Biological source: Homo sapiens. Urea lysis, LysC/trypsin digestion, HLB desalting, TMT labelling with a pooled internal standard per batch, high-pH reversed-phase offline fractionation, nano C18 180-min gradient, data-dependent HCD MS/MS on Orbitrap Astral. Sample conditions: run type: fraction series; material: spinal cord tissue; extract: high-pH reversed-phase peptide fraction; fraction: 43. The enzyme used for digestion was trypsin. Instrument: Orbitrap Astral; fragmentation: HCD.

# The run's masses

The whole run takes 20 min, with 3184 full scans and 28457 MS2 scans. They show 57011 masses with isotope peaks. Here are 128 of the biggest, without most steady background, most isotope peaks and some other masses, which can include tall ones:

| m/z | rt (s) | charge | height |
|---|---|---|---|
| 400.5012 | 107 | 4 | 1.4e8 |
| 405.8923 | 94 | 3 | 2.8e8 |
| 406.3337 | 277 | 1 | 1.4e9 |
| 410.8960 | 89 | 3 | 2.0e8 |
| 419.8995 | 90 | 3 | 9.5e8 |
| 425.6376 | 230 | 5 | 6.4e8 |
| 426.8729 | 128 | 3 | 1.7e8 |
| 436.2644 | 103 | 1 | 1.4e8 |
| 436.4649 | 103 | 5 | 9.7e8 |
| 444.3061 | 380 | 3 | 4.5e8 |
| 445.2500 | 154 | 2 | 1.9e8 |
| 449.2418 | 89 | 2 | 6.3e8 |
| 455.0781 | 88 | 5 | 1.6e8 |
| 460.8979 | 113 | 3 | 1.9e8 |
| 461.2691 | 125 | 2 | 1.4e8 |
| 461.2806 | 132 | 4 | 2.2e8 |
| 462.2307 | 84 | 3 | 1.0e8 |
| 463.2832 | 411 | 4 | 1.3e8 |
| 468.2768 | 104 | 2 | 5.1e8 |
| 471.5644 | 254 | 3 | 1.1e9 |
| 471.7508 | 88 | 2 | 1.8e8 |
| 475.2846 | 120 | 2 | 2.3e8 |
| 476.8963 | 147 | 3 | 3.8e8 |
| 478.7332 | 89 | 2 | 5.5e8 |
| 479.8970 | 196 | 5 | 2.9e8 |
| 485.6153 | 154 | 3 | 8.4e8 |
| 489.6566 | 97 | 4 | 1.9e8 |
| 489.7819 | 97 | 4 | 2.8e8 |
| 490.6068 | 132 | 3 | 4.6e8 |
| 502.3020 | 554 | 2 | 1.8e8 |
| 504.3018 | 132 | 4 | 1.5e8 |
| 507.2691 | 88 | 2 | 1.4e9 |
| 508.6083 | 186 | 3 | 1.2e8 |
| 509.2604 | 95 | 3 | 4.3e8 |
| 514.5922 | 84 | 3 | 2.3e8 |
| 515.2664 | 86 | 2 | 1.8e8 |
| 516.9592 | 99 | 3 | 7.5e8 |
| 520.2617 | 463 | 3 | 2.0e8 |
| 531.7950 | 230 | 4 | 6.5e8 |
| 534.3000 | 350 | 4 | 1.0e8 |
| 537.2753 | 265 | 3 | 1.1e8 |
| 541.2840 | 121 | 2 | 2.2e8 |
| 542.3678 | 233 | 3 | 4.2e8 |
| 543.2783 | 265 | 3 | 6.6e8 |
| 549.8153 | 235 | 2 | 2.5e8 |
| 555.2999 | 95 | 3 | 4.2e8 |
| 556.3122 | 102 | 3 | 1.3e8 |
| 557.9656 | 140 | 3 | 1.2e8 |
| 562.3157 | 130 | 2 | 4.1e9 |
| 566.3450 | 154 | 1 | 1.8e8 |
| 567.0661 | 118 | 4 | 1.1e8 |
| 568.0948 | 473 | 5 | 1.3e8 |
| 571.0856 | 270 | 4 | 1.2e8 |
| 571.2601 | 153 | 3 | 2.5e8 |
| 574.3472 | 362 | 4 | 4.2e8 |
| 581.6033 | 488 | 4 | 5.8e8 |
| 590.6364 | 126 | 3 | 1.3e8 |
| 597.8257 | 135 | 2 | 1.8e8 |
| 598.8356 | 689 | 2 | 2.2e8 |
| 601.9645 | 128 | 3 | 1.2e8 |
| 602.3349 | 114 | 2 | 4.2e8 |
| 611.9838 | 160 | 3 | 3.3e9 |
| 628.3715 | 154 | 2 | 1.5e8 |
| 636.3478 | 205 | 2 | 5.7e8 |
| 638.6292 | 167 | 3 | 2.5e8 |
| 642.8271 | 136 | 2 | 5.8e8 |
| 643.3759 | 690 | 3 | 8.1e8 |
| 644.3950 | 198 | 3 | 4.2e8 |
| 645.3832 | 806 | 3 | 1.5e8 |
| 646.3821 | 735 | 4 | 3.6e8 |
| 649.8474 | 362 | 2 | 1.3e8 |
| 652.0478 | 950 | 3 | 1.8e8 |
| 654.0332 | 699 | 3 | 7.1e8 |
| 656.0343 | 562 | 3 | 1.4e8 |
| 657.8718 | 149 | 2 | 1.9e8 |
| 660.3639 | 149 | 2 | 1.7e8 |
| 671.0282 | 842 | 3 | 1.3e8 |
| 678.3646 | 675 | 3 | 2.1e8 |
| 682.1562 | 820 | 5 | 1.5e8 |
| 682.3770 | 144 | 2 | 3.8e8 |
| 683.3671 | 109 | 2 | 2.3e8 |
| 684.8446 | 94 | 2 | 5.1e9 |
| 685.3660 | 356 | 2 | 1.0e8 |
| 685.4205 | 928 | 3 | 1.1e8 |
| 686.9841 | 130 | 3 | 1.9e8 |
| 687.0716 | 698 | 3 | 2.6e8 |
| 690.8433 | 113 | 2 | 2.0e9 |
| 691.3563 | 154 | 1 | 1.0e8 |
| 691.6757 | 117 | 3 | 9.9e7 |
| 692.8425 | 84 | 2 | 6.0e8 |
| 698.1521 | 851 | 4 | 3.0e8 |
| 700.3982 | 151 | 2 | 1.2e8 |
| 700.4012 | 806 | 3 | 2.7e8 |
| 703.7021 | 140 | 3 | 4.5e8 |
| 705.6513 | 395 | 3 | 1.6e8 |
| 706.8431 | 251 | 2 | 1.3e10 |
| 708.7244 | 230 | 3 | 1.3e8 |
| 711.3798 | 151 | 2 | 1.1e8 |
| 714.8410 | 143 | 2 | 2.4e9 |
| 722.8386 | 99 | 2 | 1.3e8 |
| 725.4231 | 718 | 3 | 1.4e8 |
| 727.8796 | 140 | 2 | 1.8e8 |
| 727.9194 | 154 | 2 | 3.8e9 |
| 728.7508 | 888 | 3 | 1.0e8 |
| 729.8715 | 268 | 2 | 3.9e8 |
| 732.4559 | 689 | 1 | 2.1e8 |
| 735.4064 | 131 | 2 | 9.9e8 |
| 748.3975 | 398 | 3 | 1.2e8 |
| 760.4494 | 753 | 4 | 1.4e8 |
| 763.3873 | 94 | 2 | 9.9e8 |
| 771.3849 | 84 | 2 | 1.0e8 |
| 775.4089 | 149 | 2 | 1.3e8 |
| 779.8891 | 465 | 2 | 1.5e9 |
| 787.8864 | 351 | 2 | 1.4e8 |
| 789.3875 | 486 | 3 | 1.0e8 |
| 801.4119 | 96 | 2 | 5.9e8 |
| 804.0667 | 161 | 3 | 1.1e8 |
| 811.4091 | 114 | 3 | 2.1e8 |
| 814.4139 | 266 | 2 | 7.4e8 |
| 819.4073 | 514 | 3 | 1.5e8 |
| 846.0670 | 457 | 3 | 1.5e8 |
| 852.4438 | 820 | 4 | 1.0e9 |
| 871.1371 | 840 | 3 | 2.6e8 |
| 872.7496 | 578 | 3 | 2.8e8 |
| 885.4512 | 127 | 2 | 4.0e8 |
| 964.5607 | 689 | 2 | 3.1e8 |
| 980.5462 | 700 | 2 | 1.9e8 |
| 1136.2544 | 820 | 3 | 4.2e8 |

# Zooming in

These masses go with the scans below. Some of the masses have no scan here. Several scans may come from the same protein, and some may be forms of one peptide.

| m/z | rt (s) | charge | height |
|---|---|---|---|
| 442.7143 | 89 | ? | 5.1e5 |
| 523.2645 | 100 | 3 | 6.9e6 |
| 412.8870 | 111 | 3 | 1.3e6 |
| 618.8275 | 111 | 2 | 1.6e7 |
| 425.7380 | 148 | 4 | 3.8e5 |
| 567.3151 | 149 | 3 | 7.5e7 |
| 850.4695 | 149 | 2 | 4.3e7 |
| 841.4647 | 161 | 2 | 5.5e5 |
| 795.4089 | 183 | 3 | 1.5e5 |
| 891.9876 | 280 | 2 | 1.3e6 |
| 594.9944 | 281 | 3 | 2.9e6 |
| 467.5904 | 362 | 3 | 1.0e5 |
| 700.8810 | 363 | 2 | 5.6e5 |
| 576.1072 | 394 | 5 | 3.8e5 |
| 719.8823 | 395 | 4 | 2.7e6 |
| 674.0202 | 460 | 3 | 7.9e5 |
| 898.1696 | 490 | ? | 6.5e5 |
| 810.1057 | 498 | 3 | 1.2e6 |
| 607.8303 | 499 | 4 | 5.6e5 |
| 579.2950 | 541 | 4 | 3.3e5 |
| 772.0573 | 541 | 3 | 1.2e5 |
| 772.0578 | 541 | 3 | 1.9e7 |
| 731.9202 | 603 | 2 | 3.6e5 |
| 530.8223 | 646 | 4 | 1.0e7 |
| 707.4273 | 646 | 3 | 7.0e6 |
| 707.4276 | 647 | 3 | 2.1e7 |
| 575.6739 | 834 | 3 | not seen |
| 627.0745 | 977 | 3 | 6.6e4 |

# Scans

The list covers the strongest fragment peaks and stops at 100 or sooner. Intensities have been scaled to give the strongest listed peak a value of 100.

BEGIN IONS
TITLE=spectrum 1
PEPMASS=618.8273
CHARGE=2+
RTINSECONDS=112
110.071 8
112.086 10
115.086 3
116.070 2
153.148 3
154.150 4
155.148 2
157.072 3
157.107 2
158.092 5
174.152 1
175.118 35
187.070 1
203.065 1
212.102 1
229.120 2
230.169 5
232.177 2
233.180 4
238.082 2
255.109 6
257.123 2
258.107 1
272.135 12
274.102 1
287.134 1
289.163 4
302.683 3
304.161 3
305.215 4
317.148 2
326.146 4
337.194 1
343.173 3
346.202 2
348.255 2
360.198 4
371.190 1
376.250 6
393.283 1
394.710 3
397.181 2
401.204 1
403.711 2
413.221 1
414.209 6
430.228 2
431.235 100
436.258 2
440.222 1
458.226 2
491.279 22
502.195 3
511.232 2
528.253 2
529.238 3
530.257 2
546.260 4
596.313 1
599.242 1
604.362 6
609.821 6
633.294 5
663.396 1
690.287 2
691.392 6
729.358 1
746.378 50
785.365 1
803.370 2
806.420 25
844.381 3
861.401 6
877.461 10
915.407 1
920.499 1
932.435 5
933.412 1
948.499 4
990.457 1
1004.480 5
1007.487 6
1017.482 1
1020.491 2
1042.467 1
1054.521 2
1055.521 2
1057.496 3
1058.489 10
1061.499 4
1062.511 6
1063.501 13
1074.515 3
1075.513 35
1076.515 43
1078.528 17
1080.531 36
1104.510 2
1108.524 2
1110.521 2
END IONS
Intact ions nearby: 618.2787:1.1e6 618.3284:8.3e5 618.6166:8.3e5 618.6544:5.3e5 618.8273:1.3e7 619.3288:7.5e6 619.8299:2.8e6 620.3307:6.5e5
Ranked matches:
1. [TMTpro]-ADLSDAANR	99%
Source protein: Peripherin (PRPH, P41219)
Identified fragments: 112.086: imm. R-17; 157.107: y1-18; 158.092: y1-17; 175.118: y1; 187.070: int(DA); 203.065: int(SD); 229.120: int(DL); 257.123: int(AAN); 258.107: int(DAA); 272.135: y2-17; 274.102: int(SDA); 289.163: y2; 305.215: tag ion; 317.148: y6^2; 343.173: y3-17; 348.255: a1; 360.198: y3; 376.250: b1; 414.209: y4-17; 431.235: y4; 491.279: b2; 528.253: y5-18; 529.238: y5-17; 546.260: y5; 604.362: b3; 609.821: p-18^2; 633.294: y6; 663.396: a4; 691.392: b4; 729.358: y7-17; 746.378: y7; 806.420: b5; 844.381: y8-17; 861.401: y8; 877.461: b6; 920.499: a7; 948.499: b7

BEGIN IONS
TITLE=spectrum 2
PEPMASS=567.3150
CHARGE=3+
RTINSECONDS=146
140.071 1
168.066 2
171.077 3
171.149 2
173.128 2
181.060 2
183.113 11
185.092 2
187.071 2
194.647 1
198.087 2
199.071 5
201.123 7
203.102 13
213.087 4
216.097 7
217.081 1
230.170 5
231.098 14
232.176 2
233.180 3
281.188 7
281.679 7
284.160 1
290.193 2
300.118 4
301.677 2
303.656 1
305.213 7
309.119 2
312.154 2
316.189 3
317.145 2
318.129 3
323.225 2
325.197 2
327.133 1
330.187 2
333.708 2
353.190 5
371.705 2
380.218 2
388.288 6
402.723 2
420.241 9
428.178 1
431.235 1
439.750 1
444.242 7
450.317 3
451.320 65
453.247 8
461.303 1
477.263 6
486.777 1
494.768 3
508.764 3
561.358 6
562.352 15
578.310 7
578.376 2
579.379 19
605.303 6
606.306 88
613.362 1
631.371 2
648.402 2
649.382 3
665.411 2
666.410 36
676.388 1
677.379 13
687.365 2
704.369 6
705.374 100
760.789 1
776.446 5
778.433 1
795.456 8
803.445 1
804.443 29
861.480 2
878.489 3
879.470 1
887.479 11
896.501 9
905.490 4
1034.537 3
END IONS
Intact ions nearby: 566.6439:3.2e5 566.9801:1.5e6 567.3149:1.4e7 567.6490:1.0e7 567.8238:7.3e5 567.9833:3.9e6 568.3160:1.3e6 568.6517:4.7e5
Ranked matches:
1. [TMTpro]-N[Deamidated]GEVVTESQK[TMTpro]	99%
Source protein: Peripherin (PRPH, P41219)
Identified fragments: 173.128: int(VT-28); 183.113: int(VT-18); 187.071: int(GE); 198.087: int(SQ-18); 199.071: int(ES-18); 201.123: int(VT); 203.102: int(TE-28); 213.087: int(TE-18); 216.097: int(SQ); 217.081: int(ES); 231.098: int(TE); 281.679: y2-17^2; 290.193: y2^2; 300.118: int(TES-18); 305.213: tag ion; 318.129: int(TES); 325.197: y3-17^2; 333.708: y3^2; 420.241: b1; 439.750: y5-18^2; 451.320: y1; 477.263: b2; 562.352: y2-17; 578.310: a3; 579.379: y2; 606.306: b3; 648.402: y3-18; 649.382: y3-17; 666.410: y3; 677.379: a4; 687.365: b4-18; 705.374: b4; 776.446: a5; 778.433: y4-17; 795.456: y4; 804.443: b5; 878.489: y5-18; 879.470: y5-17; 887.479: b6-18; 896.501: y5; 905.490: b6; 1034.537: b7

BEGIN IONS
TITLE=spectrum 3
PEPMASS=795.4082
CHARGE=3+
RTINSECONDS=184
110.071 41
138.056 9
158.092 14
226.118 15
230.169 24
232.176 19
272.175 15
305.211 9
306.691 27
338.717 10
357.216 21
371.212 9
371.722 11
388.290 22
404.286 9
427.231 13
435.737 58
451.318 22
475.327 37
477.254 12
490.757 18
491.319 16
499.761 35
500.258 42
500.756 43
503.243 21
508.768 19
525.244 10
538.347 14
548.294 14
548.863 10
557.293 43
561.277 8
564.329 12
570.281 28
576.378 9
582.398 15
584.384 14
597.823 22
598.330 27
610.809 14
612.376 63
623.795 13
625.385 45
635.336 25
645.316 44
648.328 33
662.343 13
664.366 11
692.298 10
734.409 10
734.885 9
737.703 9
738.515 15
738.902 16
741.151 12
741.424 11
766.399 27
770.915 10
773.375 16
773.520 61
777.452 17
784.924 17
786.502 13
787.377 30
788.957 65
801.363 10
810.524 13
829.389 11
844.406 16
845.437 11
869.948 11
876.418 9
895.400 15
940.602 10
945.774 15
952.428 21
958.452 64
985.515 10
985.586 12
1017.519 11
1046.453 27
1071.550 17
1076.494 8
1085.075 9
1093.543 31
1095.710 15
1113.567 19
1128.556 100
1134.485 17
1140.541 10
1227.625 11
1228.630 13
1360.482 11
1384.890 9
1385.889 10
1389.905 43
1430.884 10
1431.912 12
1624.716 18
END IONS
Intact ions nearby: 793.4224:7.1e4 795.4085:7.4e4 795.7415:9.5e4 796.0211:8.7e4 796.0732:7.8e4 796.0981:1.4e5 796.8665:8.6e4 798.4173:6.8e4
Ranked matches:
1. [TMTpro]-VAHEEERVGLNAQAAC[Carbamidomethyl]APR with an M+2 precursor	85%
Source protein: Nestin (NES, P48681)
Identified fragments: 110.071: imm. H; 158.092: y1-17; 272.175: y2; 306.691: b3^2; 371.212: b4^2; 404.286: b1; 427.231: int(LNAQ); 435.737: b5^2; 475.327: b2; 500.258: b6^2; 500.756: b6^2 13C; 503.243: y4; 584.384: a3; 612.376: b3; 645.316: y6; 741.424: b4; 773.375: y7; 844.406: y8; 958.452: y9; 1071.550: y10; 1128.556: y11; 1227.625: y12; 1228.630: y12 13C

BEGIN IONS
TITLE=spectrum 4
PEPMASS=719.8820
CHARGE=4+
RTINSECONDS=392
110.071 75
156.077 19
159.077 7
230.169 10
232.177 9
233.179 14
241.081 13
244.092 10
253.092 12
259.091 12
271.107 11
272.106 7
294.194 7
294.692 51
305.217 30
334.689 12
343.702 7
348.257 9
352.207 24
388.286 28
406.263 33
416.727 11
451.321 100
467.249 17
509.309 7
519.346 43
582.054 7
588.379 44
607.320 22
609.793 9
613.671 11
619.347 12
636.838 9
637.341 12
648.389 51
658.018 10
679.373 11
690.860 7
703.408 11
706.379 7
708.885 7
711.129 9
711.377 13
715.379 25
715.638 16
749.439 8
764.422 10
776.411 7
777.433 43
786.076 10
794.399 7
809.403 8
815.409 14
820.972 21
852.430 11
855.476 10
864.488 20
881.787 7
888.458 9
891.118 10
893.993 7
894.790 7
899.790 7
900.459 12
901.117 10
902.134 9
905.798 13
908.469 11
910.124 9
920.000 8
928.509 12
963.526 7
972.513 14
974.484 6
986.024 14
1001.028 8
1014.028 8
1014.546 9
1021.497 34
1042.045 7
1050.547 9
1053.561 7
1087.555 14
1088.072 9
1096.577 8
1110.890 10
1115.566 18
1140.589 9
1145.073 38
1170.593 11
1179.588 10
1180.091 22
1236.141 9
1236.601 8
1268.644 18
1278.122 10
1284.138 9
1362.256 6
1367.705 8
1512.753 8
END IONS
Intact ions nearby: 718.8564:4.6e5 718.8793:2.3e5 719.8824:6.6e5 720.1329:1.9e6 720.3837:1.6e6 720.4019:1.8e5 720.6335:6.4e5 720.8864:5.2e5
Ranked matches:
1. [TMTpro]-TLEEEDQSIVRPLETEN[Deamidated]HK[TMTpro]	99%
Source protein: Nestin (NES, P48681)
Identified fragments: 110.071: imm. H; 241.081: int(EE-18); 244.092: int(DQ); 253.092: int(N[Deamidated]H); 259.091: int(EE); 294.692: y2^2; 305.217: tag ion; 352.207: y3^2; 406.263: b1; 416.727: y4^2; 451.321: y1; 467.249: y5^2; 519.346: b2; 588.379: y2; 619.347: y13^3; 636.838: y8^2; 637.341: y8^2 13C; 648.389: b3; 703.408: y3; 706.379: y9-17^2; 715.379: p-18^4; 715.638: p-17^4; 749.439: a4; 764.422: y10^2; 777.433: b4; 794.399: b11-17^2; 809.403: b18^3; 815.409: y4-17; 820.972: y11^2; 855.476: y12-18^2; 864.488: y12^2; 888.458: b5-18; 920.000: y13-17^2; 928.509: y13^2; 972.513: b14^2; 986.024: y14^2; 1014.028: b15-18^2; 1021.497: b6; 1042.045: y15-17^2; 1050.547: y15^2; 1087.555: b16^2; 1145.073: b17^2; 1170.593: y17-18^2; 1179.588: y17^2; 1180.091: y17^2 13C; 1236.141: y18^2; 1236.601: b8

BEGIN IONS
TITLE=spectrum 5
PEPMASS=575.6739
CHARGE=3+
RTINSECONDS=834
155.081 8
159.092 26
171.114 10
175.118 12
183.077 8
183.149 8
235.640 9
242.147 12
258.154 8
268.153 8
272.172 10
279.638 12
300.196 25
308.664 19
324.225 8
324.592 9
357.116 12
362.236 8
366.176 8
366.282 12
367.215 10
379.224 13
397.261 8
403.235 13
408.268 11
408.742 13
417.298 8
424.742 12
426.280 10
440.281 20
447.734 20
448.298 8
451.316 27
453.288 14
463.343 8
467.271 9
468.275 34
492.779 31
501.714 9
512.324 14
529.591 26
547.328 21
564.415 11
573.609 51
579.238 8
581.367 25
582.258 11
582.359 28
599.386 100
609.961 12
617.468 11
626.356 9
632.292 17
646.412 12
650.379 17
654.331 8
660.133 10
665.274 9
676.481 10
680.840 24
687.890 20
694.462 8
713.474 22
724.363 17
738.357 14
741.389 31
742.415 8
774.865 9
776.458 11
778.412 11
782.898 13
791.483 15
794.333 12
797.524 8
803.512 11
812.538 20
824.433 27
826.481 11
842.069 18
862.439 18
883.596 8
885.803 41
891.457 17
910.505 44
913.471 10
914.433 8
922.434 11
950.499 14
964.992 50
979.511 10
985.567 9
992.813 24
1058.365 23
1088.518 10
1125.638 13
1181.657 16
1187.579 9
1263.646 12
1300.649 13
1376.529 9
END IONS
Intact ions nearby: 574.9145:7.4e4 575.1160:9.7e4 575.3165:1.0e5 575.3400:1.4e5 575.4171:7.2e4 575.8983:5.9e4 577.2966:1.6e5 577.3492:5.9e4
Ranked matches:
1. [TMTpro]-YLC[Carbamidomethyl]TAVLPLLTR with an M+1 precursor	99%
Source protein: Ryanodine receptor 2 (RYR2, Q92736)
Identified fragments: 175.118: y1; 258.154: y2-18; 300.196: y5^2; 324.225: int(LPL); 440.281: a1; 468.275: b1; 582.359: y5-17; 599.386: y5; 694.462: y6-18; 741.389: b3; 824.433: b4-18; 913.471: b5

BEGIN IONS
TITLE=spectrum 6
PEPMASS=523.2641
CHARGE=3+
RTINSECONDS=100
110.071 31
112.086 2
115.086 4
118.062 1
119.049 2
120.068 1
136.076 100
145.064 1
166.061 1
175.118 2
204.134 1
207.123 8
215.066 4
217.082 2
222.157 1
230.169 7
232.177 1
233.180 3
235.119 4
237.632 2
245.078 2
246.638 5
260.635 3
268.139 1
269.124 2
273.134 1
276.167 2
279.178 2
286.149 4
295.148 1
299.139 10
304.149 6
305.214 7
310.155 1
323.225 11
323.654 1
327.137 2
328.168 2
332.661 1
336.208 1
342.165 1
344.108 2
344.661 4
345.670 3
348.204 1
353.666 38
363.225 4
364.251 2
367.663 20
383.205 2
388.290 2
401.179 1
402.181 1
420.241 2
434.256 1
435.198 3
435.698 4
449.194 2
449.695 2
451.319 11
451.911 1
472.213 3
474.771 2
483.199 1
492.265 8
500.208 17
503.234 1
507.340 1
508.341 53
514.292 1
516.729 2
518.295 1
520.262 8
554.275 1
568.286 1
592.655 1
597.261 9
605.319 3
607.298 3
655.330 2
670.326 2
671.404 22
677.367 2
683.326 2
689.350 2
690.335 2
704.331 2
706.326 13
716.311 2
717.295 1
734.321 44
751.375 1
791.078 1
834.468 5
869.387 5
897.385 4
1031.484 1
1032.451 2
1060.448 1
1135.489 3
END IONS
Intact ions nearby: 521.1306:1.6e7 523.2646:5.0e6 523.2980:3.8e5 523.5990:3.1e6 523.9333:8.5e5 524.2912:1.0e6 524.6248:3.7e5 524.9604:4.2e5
Ranked matches:
1. [Acetyl]-GDERPHYYGK[TMTpro]	99%
Source protein: Choline transporter-like protein 2 (SLC44A2, Q8IWA5)
Identified fragments: 110.071: imm. H; 112.086: imm. R-17; 136.076: imm. Y; 207.123: int(PH-28); 215.066: b2; 217.082: int(DE-28); 235.119: int(PH); 245.078: int(DE); 268.139: int(ER-18); 286.149: int(ER); 299.139: b5^2; 305.214: tag ion; 336.208: y3^2; 344.108: b3; 367.663: b6^2; 383.205: int(ERP); 401.179: int(DER); 449.194: b7^2; 449.695: b7^2 13C; 451.319: y1; 451.911: y8^3; 472.213: a4; 500.208: b4; 508.341: y2; 520.262: int(ERPH); 597.261: b5; 671.404: y3; 677.367: y8^2; 706.326: a6; 716.311: b6-18; 717.295: b6-17; 734.321: b6; 834.468: y4; 869.387: a7; 897.385: b7; 1032.451: a8; 1060.448: b8

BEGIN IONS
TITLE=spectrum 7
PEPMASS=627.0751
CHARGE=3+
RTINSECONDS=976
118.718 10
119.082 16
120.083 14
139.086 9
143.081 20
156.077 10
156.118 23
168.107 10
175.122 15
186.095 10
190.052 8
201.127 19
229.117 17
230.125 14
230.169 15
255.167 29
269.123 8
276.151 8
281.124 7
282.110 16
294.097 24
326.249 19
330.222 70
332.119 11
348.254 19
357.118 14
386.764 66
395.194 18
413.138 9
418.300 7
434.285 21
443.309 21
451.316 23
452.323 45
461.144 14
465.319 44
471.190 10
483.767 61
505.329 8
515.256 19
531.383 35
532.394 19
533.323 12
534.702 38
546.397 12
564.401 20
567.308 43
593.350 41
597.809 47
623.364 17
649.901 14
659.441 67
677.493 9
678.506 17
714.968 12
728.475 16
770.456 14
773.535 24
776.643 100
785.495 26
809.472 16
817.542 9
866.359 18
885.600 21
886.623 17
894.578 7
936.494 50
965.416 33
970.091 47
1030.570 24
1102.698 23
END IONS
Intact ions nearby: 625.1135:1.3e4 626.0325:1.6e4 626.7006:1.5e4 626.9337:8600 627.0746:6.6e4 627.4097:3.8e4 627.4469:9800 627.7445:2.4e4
Ranked matches:
1. [TMTpro]-LLQIIDTTLLK[TMTpro]	85%
Source protein: Vam6/Vps39-like protein (VPS39, Q96JC1)
Identified fragments: 418.300: b1; 451.316: y1; 531.383: b2; 546.397: y2-18; 564.401: y2; 659.441: b3; 677.493: y3; 885.600: b5

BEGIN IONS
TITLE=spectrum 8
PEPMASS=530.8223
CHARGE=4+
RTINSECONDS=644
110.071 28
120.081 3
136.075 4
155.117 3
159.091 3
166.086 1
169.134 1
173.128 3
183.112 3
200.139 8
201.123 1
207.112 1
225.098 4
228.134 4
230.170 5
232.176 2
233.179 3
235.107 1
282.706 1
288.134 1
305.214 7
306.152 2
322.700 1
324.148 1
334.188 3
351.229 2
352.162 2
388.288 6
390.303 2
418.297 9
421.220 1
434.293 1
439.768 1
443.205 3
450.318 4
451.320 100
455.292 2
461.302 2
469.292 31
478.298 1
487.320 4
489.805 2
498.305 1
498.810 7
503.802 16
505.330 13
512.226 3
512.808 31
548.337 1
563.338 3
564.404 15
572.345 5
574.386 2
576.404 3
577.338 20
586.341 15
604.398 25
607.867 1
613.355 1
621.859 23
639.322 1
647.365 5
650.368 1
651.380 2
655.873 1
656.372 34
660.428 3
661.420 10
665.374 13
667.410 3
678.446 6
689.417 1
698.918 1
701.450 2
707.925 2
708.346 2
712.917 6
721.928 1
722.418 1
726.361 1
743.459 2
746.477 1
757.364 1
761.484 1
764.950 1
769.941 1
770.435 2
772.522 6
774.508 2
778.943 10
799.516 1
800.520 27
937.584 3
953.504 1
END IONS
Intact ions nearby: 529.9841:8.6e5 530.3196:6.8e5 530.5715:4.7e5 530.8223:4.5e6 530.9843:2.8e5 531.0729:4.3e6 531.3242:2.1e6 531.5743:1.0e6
Ranked matches:
1. [TMTpro]-ISVPVHSFASLNIK[TMTpro]	99%
Source protein: Peripherin (PRPH, P41219)
Identified fragments: 110.071: imm. H; 120.081: imm. F; 173.128: int(SL-28); 183.112: int(SL-18); 200.139: int(LN-28); 201.123: int(SL); 207.112: int(SF-28); 225.098: int(HS); 228.134: int(LN); 235.107: int(SF); 282.706: y2^2; 305.214: tag ion; 334.188: int(PVH); 390.303: a1; 418.297: b1; 421.220: int(PVHS); 434.293: y1-17; 443.205: int(HSFA); 451.320: y1; 469.292: b6^2; 487.320: b2-18; 503.802: b7-18^2; 505.330: b2; 512.808: b7^2; 564.404: y2; 576.404: a3; 577.338: b8-18^2; 586.341: b8^2; 604.398: b3; 621.859: b9^2; 639.322: int(PVHSFA); 656.372: b10-18^2; 661.420: y3-17; 665.374: b10^2; 678.446: y3; 701.450: b4; 712.917: b11-18^2; 721.928: b11^2; 769.941: b12-18^2; 770.435: b12-17^2; 772.522: a5; 774.508: y4-17; 778.943: b12^2; 800.520: b5; 937.584: b6

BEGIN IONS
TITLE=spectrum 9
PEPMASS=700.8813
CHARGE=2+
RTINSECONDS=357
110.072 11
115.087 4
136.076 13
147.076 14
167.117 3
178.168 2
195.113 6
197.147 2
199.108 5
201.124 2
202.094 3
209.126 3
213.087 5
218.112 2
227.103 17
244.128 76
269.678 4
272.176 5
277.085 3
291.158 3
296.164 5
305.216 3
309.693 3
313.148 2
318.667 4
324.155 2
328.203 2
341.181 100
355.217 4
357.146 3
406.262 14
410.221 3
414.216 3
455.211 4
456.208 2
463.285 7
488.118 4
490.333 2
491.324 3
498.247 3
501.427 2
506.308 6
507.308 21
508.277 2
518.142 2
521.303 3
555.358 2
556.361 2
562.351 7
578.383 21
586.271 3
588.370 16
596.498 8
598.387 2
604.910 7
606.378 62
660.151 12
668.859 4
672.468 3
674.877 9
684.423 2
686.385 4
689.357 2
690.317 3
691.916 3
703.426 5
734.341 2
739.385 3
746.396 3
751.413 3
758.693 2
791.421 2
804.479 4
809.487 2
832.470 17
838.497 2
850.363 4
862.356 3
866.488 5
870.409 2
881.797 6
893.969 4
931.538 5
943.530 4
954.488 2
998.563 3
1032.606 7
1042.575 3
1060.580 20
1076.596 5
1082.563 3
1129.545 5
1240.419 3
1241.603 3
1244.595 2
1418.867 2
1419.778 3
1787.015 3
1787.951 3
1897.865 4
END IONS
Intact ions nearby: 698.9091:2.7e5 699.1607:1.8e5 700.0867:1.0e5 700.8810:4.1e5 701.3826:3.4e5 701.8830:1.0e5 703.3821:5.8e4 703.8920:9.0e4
Ranked matches:
1. [TMTpro]-TTVPEVEPPQ	99%
Source protein: Peripherin (PRPH, P41219)
Identified fragments: 147.076: y1; 167.117: int(PP-28); 195.113: int(PP); 201.124: int(TV); 227.103: y2-17; 244.128: y2; 324.155: y3-17; 341.181: y3; 406.262: b1; 455.211: int(PEVE); 507.308: b2; 578.383: a3; 588.370: b3-18; 606.378: b3; 703.426: b4; 804.479: a5; 832.470: b5; 931.538: b6; 1042.575: b7-18; 1060.580: b7

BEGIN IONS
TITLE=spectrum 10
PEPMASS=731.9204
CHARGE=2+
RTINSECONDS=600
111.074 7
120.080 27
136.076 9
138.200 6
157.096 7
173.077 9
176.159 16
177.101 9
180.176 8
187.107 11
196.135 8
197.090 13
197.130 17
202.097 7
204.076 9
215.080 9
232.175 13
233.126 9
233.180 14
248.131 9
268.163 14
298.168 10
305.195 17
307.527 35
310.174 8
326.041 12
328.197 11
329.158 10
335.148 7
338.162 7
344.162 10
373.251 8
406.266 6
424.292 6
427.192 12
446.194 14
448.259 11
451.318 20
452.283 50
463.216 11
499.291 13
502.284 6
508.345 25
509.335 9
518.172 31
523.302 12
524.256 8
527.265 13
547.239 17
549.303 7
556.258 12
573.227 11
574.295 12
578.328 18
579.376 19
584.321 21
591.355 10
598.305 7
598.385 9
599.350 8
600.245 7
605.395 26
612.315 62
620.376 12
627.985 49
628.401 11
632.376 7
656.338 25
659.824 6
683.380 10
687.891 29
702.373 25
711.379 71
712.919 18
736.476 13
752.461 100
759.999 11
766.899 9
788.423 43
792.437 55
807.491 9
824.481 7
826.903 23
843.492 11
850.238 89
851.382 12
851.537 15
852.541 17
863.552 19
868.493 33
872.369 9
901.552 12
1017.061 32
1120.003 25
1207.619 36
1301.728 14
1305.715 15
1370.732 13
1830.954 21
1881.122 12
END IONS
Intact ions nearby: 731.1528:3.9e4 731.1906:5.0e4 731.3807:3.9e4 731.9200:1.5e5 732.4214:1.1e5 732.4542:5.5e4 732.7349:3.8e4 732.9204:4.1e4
Ranked matches:
1. [TMTpro]-FC[Carbamidomethyl]VPGFK[TMTpro]	90%
Source protein: Choline transporter-like protein 2 (SLC44A2, Q8IWA5)
Identified fragments: 120.080: imm. F; 424.292: a1; 451.318: y1; 452.283: b1; 584.321: a2; 598.385: y2; 612.315: b2; 683.380: a3; 711.379: b3; 752.461: y4; 851.537: y5

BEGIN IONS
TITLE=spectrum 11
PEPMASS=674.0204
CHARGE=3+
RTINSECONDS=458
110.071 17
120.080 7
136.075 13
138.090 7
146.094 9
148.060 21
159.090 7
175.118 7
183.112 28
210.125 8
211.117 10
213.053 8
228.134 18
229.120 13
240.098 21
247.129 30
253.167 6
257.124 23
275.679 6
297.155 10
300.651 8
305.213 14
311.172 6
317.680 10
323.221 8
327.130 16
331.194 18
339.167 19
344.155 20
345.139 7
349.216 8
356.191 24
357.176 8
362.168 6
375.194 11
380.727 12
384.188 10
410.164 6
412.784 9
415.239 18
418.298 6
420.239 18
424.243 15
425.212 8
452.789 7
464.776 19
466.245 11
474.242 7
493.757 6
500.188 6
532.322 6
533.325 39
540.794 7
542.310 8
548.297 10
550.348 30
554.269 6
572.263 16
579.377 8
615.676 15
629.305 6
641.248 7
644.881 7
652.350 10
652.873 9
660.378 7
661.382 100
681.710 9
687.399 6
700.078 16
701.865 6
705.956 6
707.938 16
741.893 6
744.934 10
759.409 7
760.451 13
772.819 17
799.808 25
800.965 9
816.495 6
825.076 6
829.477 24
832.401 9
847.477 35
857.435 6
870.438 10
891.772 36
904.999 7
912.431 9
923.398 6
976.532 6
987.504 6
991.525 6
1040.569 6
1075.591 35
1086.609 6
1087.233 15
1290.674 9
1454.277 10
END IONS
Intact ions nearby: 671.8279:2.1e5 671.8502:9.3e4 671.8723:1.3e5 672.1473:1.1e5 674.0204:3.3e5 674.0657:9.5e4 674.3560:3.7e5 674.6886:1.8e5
Ranked matches:
1. [TMTpro]-DLQVSVESQQVQQVE	99%
Source protein: Peripherin (PRPH, P41219)
Identified fragments: 148.060: y1; 229.120: y2-18; 247.129: y2; 305.213: tag ion; 327.130: int(ESQ-18); 344.155: int(SQQ); 345.139: int(ESQ); 356.191: int(QQV); 357.176: y3-18; 420.239: b1; 533.325: b2; 661.382: b3; 760.451: b4; 829.477: b5-18; 847.477: b5; 1075.591: b7; 1290.674: b9

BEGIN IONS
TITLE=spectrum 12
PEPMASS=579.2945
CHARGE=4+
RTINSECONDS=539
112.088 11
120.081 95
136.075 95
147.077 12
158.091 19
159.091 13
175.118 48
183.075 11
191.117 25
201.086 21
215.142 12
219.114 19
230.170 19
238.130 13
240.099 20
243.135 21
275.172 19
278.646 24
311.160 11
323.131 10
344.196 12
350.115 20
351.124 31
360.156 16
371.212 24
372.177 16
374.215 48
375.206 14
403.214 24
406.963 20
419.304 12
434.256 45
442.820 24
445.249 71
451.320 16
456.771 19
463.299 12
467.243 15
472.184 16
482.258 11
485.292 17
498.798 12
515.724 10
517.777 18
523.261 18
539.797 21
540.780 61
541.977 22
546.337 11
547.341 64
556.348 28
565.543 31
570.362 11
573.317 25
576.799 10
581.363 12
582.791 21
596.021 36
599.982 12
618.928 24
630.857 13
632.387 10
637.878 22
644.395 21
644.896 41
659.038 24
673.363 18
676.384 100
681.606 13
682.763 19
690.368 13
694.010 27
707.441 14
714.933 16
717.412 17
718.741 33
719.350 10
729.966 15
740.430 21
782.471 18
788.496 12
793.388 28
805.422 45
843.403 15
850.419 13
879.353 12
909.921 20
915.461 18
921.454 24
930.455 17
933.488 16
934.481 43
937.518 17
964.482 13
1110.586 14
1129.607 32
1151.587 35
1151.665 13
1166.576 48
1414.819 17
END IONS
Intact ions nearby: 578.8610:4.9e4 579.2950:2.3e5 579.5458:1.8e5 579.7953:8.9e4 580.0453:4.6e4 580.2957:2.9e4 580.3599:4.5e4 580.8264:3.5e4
Ranked matches:
1. [TMTpro]-ELEEQFALEAGGYQAGAAR	99%
Source protein: Peripherin (PRPH, P41219)
Identified fragments: 112.088: imm. R-17; 120.081: imm. F; 136.075: imm. Y; 158.091: y1-17; 175.118: y1; 278.646: y6-17^2; 372.177: int(LEE); 374.215: y4; 434.256: b1; 445.249: y5; 547.341: b2; 573.317: y6; 676.384: b3; 719.350: y7-17; 793.388: y8; 805.422: b4; 850.419: y9; 915.461: b5-18; 921.454: y10; 933.488: b5; 1151.587: b7

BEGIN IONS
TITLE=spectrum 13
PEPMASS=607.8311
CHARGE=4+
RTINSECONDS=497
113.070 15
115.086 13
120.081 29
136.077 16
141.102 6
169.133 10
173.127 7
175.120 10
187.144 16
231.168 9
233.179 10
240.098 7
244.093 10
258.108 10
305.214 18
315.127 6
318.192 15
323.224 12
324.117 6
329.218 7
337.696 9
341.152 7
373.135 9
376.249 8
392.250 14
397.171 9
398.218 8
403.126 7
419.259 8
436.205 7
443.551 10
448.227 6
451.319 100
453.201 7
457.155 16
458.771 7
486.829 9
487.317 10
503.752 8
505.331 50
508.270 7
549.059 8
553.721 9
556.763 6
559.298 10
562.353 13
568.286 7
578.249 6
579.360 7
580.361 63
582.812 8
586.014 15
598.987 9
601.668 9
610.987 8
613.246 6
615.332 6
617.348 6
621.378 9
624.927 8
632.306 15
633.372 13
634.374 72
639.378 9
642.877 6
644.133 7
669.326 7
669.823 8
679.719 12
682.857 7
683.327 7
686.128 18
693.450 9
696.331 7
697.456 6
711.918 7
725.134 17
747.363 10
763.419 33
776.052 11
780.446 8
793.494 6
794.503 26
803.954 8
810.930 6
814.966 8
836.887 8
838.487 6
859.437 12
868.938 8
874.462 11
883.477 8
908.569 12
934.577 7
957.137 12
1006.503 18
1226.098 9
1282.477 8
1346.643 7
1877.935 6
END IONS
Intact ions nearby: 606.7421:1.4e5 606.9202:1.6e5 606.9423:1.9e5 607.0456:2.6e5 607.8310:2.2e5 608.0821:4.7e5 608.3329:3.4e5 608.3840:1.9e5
Ranked matches:
1. [TMTpro]-SLEEQDQETLR[Deamidated]TLEK[TMTpro]	85%
Source protein: Nestin (NES, P48681)
Identified fragments: 305.214: tag ion; 373.135: int(EQD); 392.250: b1; 451.319: y1; 487.317: b2-18; 505.331: b2; 562.353: y2-18; 580.361: y2; 598.987: y12^3; 634.374: b3; 639.378: y8-17^2; 693.450: y3; 711.918: y9^2; 763.419: b4; 794.503: y4; 859.437: b12-18^2; 874.462: b5-17; 1006.503: b6; 1346.643: b9-18

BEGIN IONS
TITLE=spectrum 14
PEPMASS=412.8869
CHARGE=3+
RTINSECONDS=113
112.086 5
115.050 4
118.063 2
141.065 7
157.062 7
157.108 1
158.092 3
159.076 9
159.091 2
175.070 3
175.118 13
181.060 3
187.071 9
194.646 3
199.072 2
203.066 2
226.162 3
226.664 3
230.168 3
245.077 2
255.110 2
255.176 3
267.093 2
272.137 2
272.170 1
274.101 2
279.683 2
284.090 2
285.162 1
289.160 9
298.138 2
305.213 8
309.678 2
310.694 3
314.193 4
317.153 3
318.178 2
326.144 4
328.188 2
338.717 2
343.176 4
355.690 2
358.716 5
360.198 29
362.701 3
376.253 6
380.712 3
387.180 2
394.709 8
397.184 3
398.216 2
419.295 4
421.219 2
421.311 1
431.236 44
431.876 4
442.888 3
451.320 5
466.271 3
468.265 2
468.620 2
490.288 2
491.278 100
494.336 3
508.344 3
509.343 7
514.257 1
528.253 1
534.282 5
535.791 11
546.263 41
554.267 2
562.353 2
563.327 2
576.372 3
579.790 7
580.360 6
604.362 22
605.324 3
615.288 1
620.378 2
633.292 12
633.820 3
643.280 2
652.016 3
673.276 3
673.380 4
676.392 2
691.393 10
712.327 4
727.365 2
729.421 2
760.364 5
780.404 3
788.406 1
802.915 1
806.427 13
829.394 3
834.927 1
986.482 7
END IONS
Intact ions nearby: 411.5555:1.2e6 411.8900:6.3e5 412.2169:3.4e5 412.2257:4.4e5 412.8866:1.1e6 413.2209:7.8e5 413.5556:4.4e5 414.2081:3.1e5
The same neutral mass as scan 1, at another charge and at about the same time. The peaks in common include that scan's b5, y1, y2, y3, y4, y5, y6 and y6^2.
Ranked matches:
1. [TMTpro]-ADLSDAANR	99%
Source protein: Peripherin (PRPH, P41219)
Identified fragments: 112.086: imm. R-17; 157.108: y1-18; 158.092: y1-17; 159.076: int(DA-28); 175.070: int(SD-28); 175.118: y1; 187.071: int(DA); 203.066: int(SD); 272.137: y2-17; 274.101: int(SDA); 289.160: y2; 305.213: tag ion; 317.153: y6^2; 343.176: y3-17; 360.198: y3; 376.253: b1; 431.236: y4; 491.278: b2; 528.253: y5-18; 546.263: y5; 576.372: a3; 604.362: b3; 615.288: y6-18; 633.292: y6; 673.380: b4-18; 691.393: b4; 788.406: b5-18; 806.427: b5

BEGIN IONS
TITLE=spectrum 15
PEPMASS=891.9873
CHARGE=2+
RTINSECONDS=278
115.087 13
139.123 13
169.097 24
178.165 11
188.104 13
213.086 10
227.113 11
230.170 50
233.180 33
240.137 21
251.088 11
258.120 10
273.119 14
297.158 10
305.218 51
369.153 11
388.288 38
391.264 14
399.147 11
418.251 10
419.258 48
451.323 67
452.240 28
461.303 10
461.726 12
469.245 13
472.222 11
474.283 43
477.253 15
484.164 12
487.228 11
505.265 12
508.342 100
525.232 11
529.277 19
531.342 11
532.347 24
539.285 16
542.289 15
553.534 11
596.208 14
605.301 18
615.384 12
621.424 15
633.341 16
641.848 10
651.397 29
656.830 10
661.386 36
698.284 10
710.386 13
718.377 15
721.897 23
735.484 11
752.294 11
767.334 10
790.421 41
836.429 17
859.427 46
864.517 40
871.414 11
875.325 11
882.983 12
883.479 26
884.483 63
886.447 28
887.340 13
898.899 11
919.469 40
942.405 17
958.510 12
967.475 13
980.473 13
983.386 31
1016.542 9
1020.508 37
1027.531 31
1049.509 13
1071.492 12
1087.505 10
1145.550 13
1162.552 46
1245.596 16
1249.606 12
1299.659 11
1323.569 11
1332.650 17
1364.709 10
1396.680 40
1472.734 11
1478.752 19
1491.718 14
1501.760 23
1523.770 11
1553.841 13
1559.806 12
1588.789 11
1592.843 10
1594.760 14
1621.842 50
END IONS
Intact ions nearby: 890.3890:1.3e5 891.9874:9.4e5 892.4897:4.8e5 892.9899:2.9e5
Ranked matches:
1. [TMTpro]-NLEEEENLGK[TMTpro]	99%
Source protein: Nestin (NES, P48681)
Identified fragments: 391.264: a1; 419.258: b1; 451.323: y1; 508.342: y2; 532.347: b2; 621.424: y3; 661.386: b3; 790.421: b4; 864.517: y5; 882.983: p-18^2; 883.479: p-17^2; 919.469: b5; 1145.550: b7-17; 1162.552: b7; 1332.650: b9; 1364.709: y9

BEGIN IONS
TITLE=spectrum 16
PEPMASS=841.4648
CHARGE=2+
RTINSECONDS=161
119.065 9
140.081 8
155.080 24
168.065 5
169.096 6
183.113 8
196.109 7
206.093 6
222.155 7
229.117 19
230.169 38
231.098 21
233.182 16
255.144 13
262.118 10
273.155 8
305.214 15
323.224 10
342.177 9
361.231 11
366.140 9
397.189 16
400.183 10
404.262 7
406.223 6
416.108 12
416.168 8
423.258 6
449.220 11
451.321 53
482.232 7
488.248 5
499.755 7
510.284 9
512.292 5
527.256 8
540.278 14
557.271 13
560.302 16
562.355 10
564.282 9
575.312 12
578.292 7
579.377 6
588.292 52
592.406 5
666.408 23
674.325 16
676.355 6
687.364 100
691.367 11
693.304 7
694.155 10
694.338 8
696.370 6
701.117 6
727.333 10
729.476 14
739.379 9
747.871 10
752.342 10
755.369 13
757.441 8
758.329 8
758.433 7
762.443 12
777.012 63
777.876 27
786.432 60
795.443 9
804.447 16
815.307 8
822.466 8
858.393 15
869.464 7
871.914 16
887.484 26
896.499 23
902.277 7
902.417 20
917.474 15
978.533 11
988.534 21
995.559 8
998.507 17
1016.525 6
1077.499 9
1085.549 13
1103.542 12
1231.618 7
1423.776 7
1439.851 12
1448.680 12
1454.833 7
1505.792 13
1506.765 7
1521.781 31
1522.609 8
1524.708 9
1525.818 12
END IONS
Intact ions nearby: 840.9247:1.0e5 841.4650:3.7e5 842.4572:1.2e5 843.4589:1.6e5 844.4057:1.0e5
Against scan 2, this peptide measures about 18.01 Da lighter. Shared peaks include scan 2's y1, y2, y3, y4 and y5. Moved by the same mass: scan 2's b3 to 588.292, b4 to 687.364, b5 to 786.432, b6 to 887.484, b7 to 1016.525.
Ranked matches:
1. [TMTpro]-N[Ammonia-loss]GEVVTESQK[TMTpro]	70%
Source protein: Peripherin (PRPH, P41219), if the peptide is right
Identified fragments: 305.214: tag ion; 451.321: y1; 560.302: a3; 562.355: y2-17; 579.377: y2; 588.292: b3; 666.408: y3; 687.364: b4; 758.433: a5; 786.432: b5; 795.443: y4; 869.464: b6-18; 887.484: b6; 896.499: y5; 978.533: y6-17; 995.559: y6; 998.507: b7-18; 1016.525: b7; 1085.549: b8-18; 1103.542: b8; 1231.618: b9

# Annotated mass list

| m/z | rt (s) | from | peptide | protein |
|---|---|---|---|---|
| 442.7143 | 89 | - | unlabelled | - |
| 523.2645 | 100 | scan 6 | [Acetyl]-GDERPHYYGK[TMTpro] | SLC44A2 |
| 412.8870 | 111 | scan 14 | [TMTpro]-ADLSDAANR | PRPH |
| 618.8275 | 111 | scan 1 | [TMTpro]-ADLSDAANR | PRPH |
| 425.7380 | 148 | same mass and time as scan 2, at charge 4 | [TMTpro]-N[Deamidated]GEVVTESQK[TMTpro] | PRPH |
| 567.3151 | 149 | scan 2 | [TMTpro]-N[Deamidated]GEVVTESQK[TMTpro] | PRPH |
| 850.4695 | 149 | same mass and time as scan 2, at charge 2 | [TMTpro]-N[Deamidated]GEVVTESQK[TMTpro] | PRPH |
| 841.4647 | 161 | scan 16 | [TMTpro]-N[Ammonia-loss]GEVVTESQK[TMTpro] (uncertain) | PRPH, if the peptide is right |
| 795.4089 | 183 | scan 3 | [TMTpro]-VAHEEERVGLNAQAAC[Carbamidomethyl]APR with an M+2 precursor | NES |
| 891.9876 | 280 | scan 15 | [TMTpro]-NLEEEENLGK[TMTpro] | NES |
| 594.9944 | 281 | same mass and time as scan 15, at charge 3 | [TMTpro]-NLEEEENLGK[TMTpro] | NES |
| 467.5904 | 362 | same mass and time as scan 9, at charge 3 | [TMTpro]-TTVPEVEPPQ | PRPH |
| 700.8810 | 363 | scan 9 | [TMTpro]-TTVPEVEPPQ | PRPH |
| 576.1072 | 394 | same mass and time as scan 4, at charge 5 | [TMTpro]-TLEEEDQSIVRPLETEN[Deamidated]HK[TMTpro] | NES |
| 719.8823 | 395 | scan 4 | [TMTpro]-TLEEEDQSIVRPLETEN[Deamidated]HK[TMTpro] | NES |
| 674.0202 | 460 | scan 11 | [TMTpro]-DLQVSVESQQVQQVE | PRPH |
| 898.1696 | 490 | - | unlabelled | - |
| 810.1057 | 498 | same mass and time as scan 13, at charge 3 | [TMTpro]-SLEEQDQETLR[Deamidated]TLEK[TMTpro] | NES |
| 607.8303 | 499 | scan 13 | [TMTpro]-SLEEQDQETLR[Deamidated]TLEK[TMTpro] | NES |
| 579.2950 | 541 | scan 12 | [TMTpro]-ELEEQFALEAGGYQAGAAR | PRPH |
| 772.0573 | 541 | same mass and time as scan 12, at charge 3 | [TMTpro]-ELEEQFALEAGGYQAGAAR | PRPH |
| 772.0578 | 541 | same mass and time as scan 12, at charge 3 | [TMTpro]-ELEEQFALEAGGYQAGAAR | PRPH |
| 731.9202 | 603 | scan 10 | [TMTpro]-FC[Carbamidomethyl]VPGFK[TMTpro] | SLC44A2 |
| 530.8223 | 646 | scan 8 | [TMTpro]-ISVPVHSFASLNIK[TMTpro] | PRPH |
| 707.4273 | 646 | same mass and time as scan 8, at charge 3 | [TMTpro]-ISVPVHSFASLNIK[TMTpro] | PRPH |
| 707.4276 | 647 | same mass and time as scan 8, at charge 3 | [TMTpro]-ISVPVHSFASLNIK[TMTpro] | PRPH |
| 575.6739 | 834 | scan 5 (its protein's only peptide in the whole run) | [TMTpro]-YLC[Carbamidomethyl]TAVLPLLTR with an M+1 precursor | RYR2 (rests on one peptide) |
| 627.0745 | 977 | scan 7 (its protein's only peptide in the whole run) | [TMTpro]-LLQIIDTTLLK[TMTpro] | VPS39 (rests on one peptide) |

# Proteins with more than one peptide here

- Scans 1, 2, 8, 9, 11, 12 and 14: 6 peptides of Peripherin (PRPH, P41219). These scans cover residues 238-252, 292-300, 342-360, 407-430 and 447-456 of its 470 residues. Scan 16 may belong here too.
- Scans 3, 4, 13 and 15: 4 peptides of Nestin (NES, P48681). These scans cover residues 142-160, 724-742, 746-760 and 916-925 of its 1621 residues.
- Scans 6 and 10: 2 peptides of Choline transporter-like protein 2 (SLC44A2, Q8IWA5). These scans cover residues 2-11 and 138-144 of its 706 residues.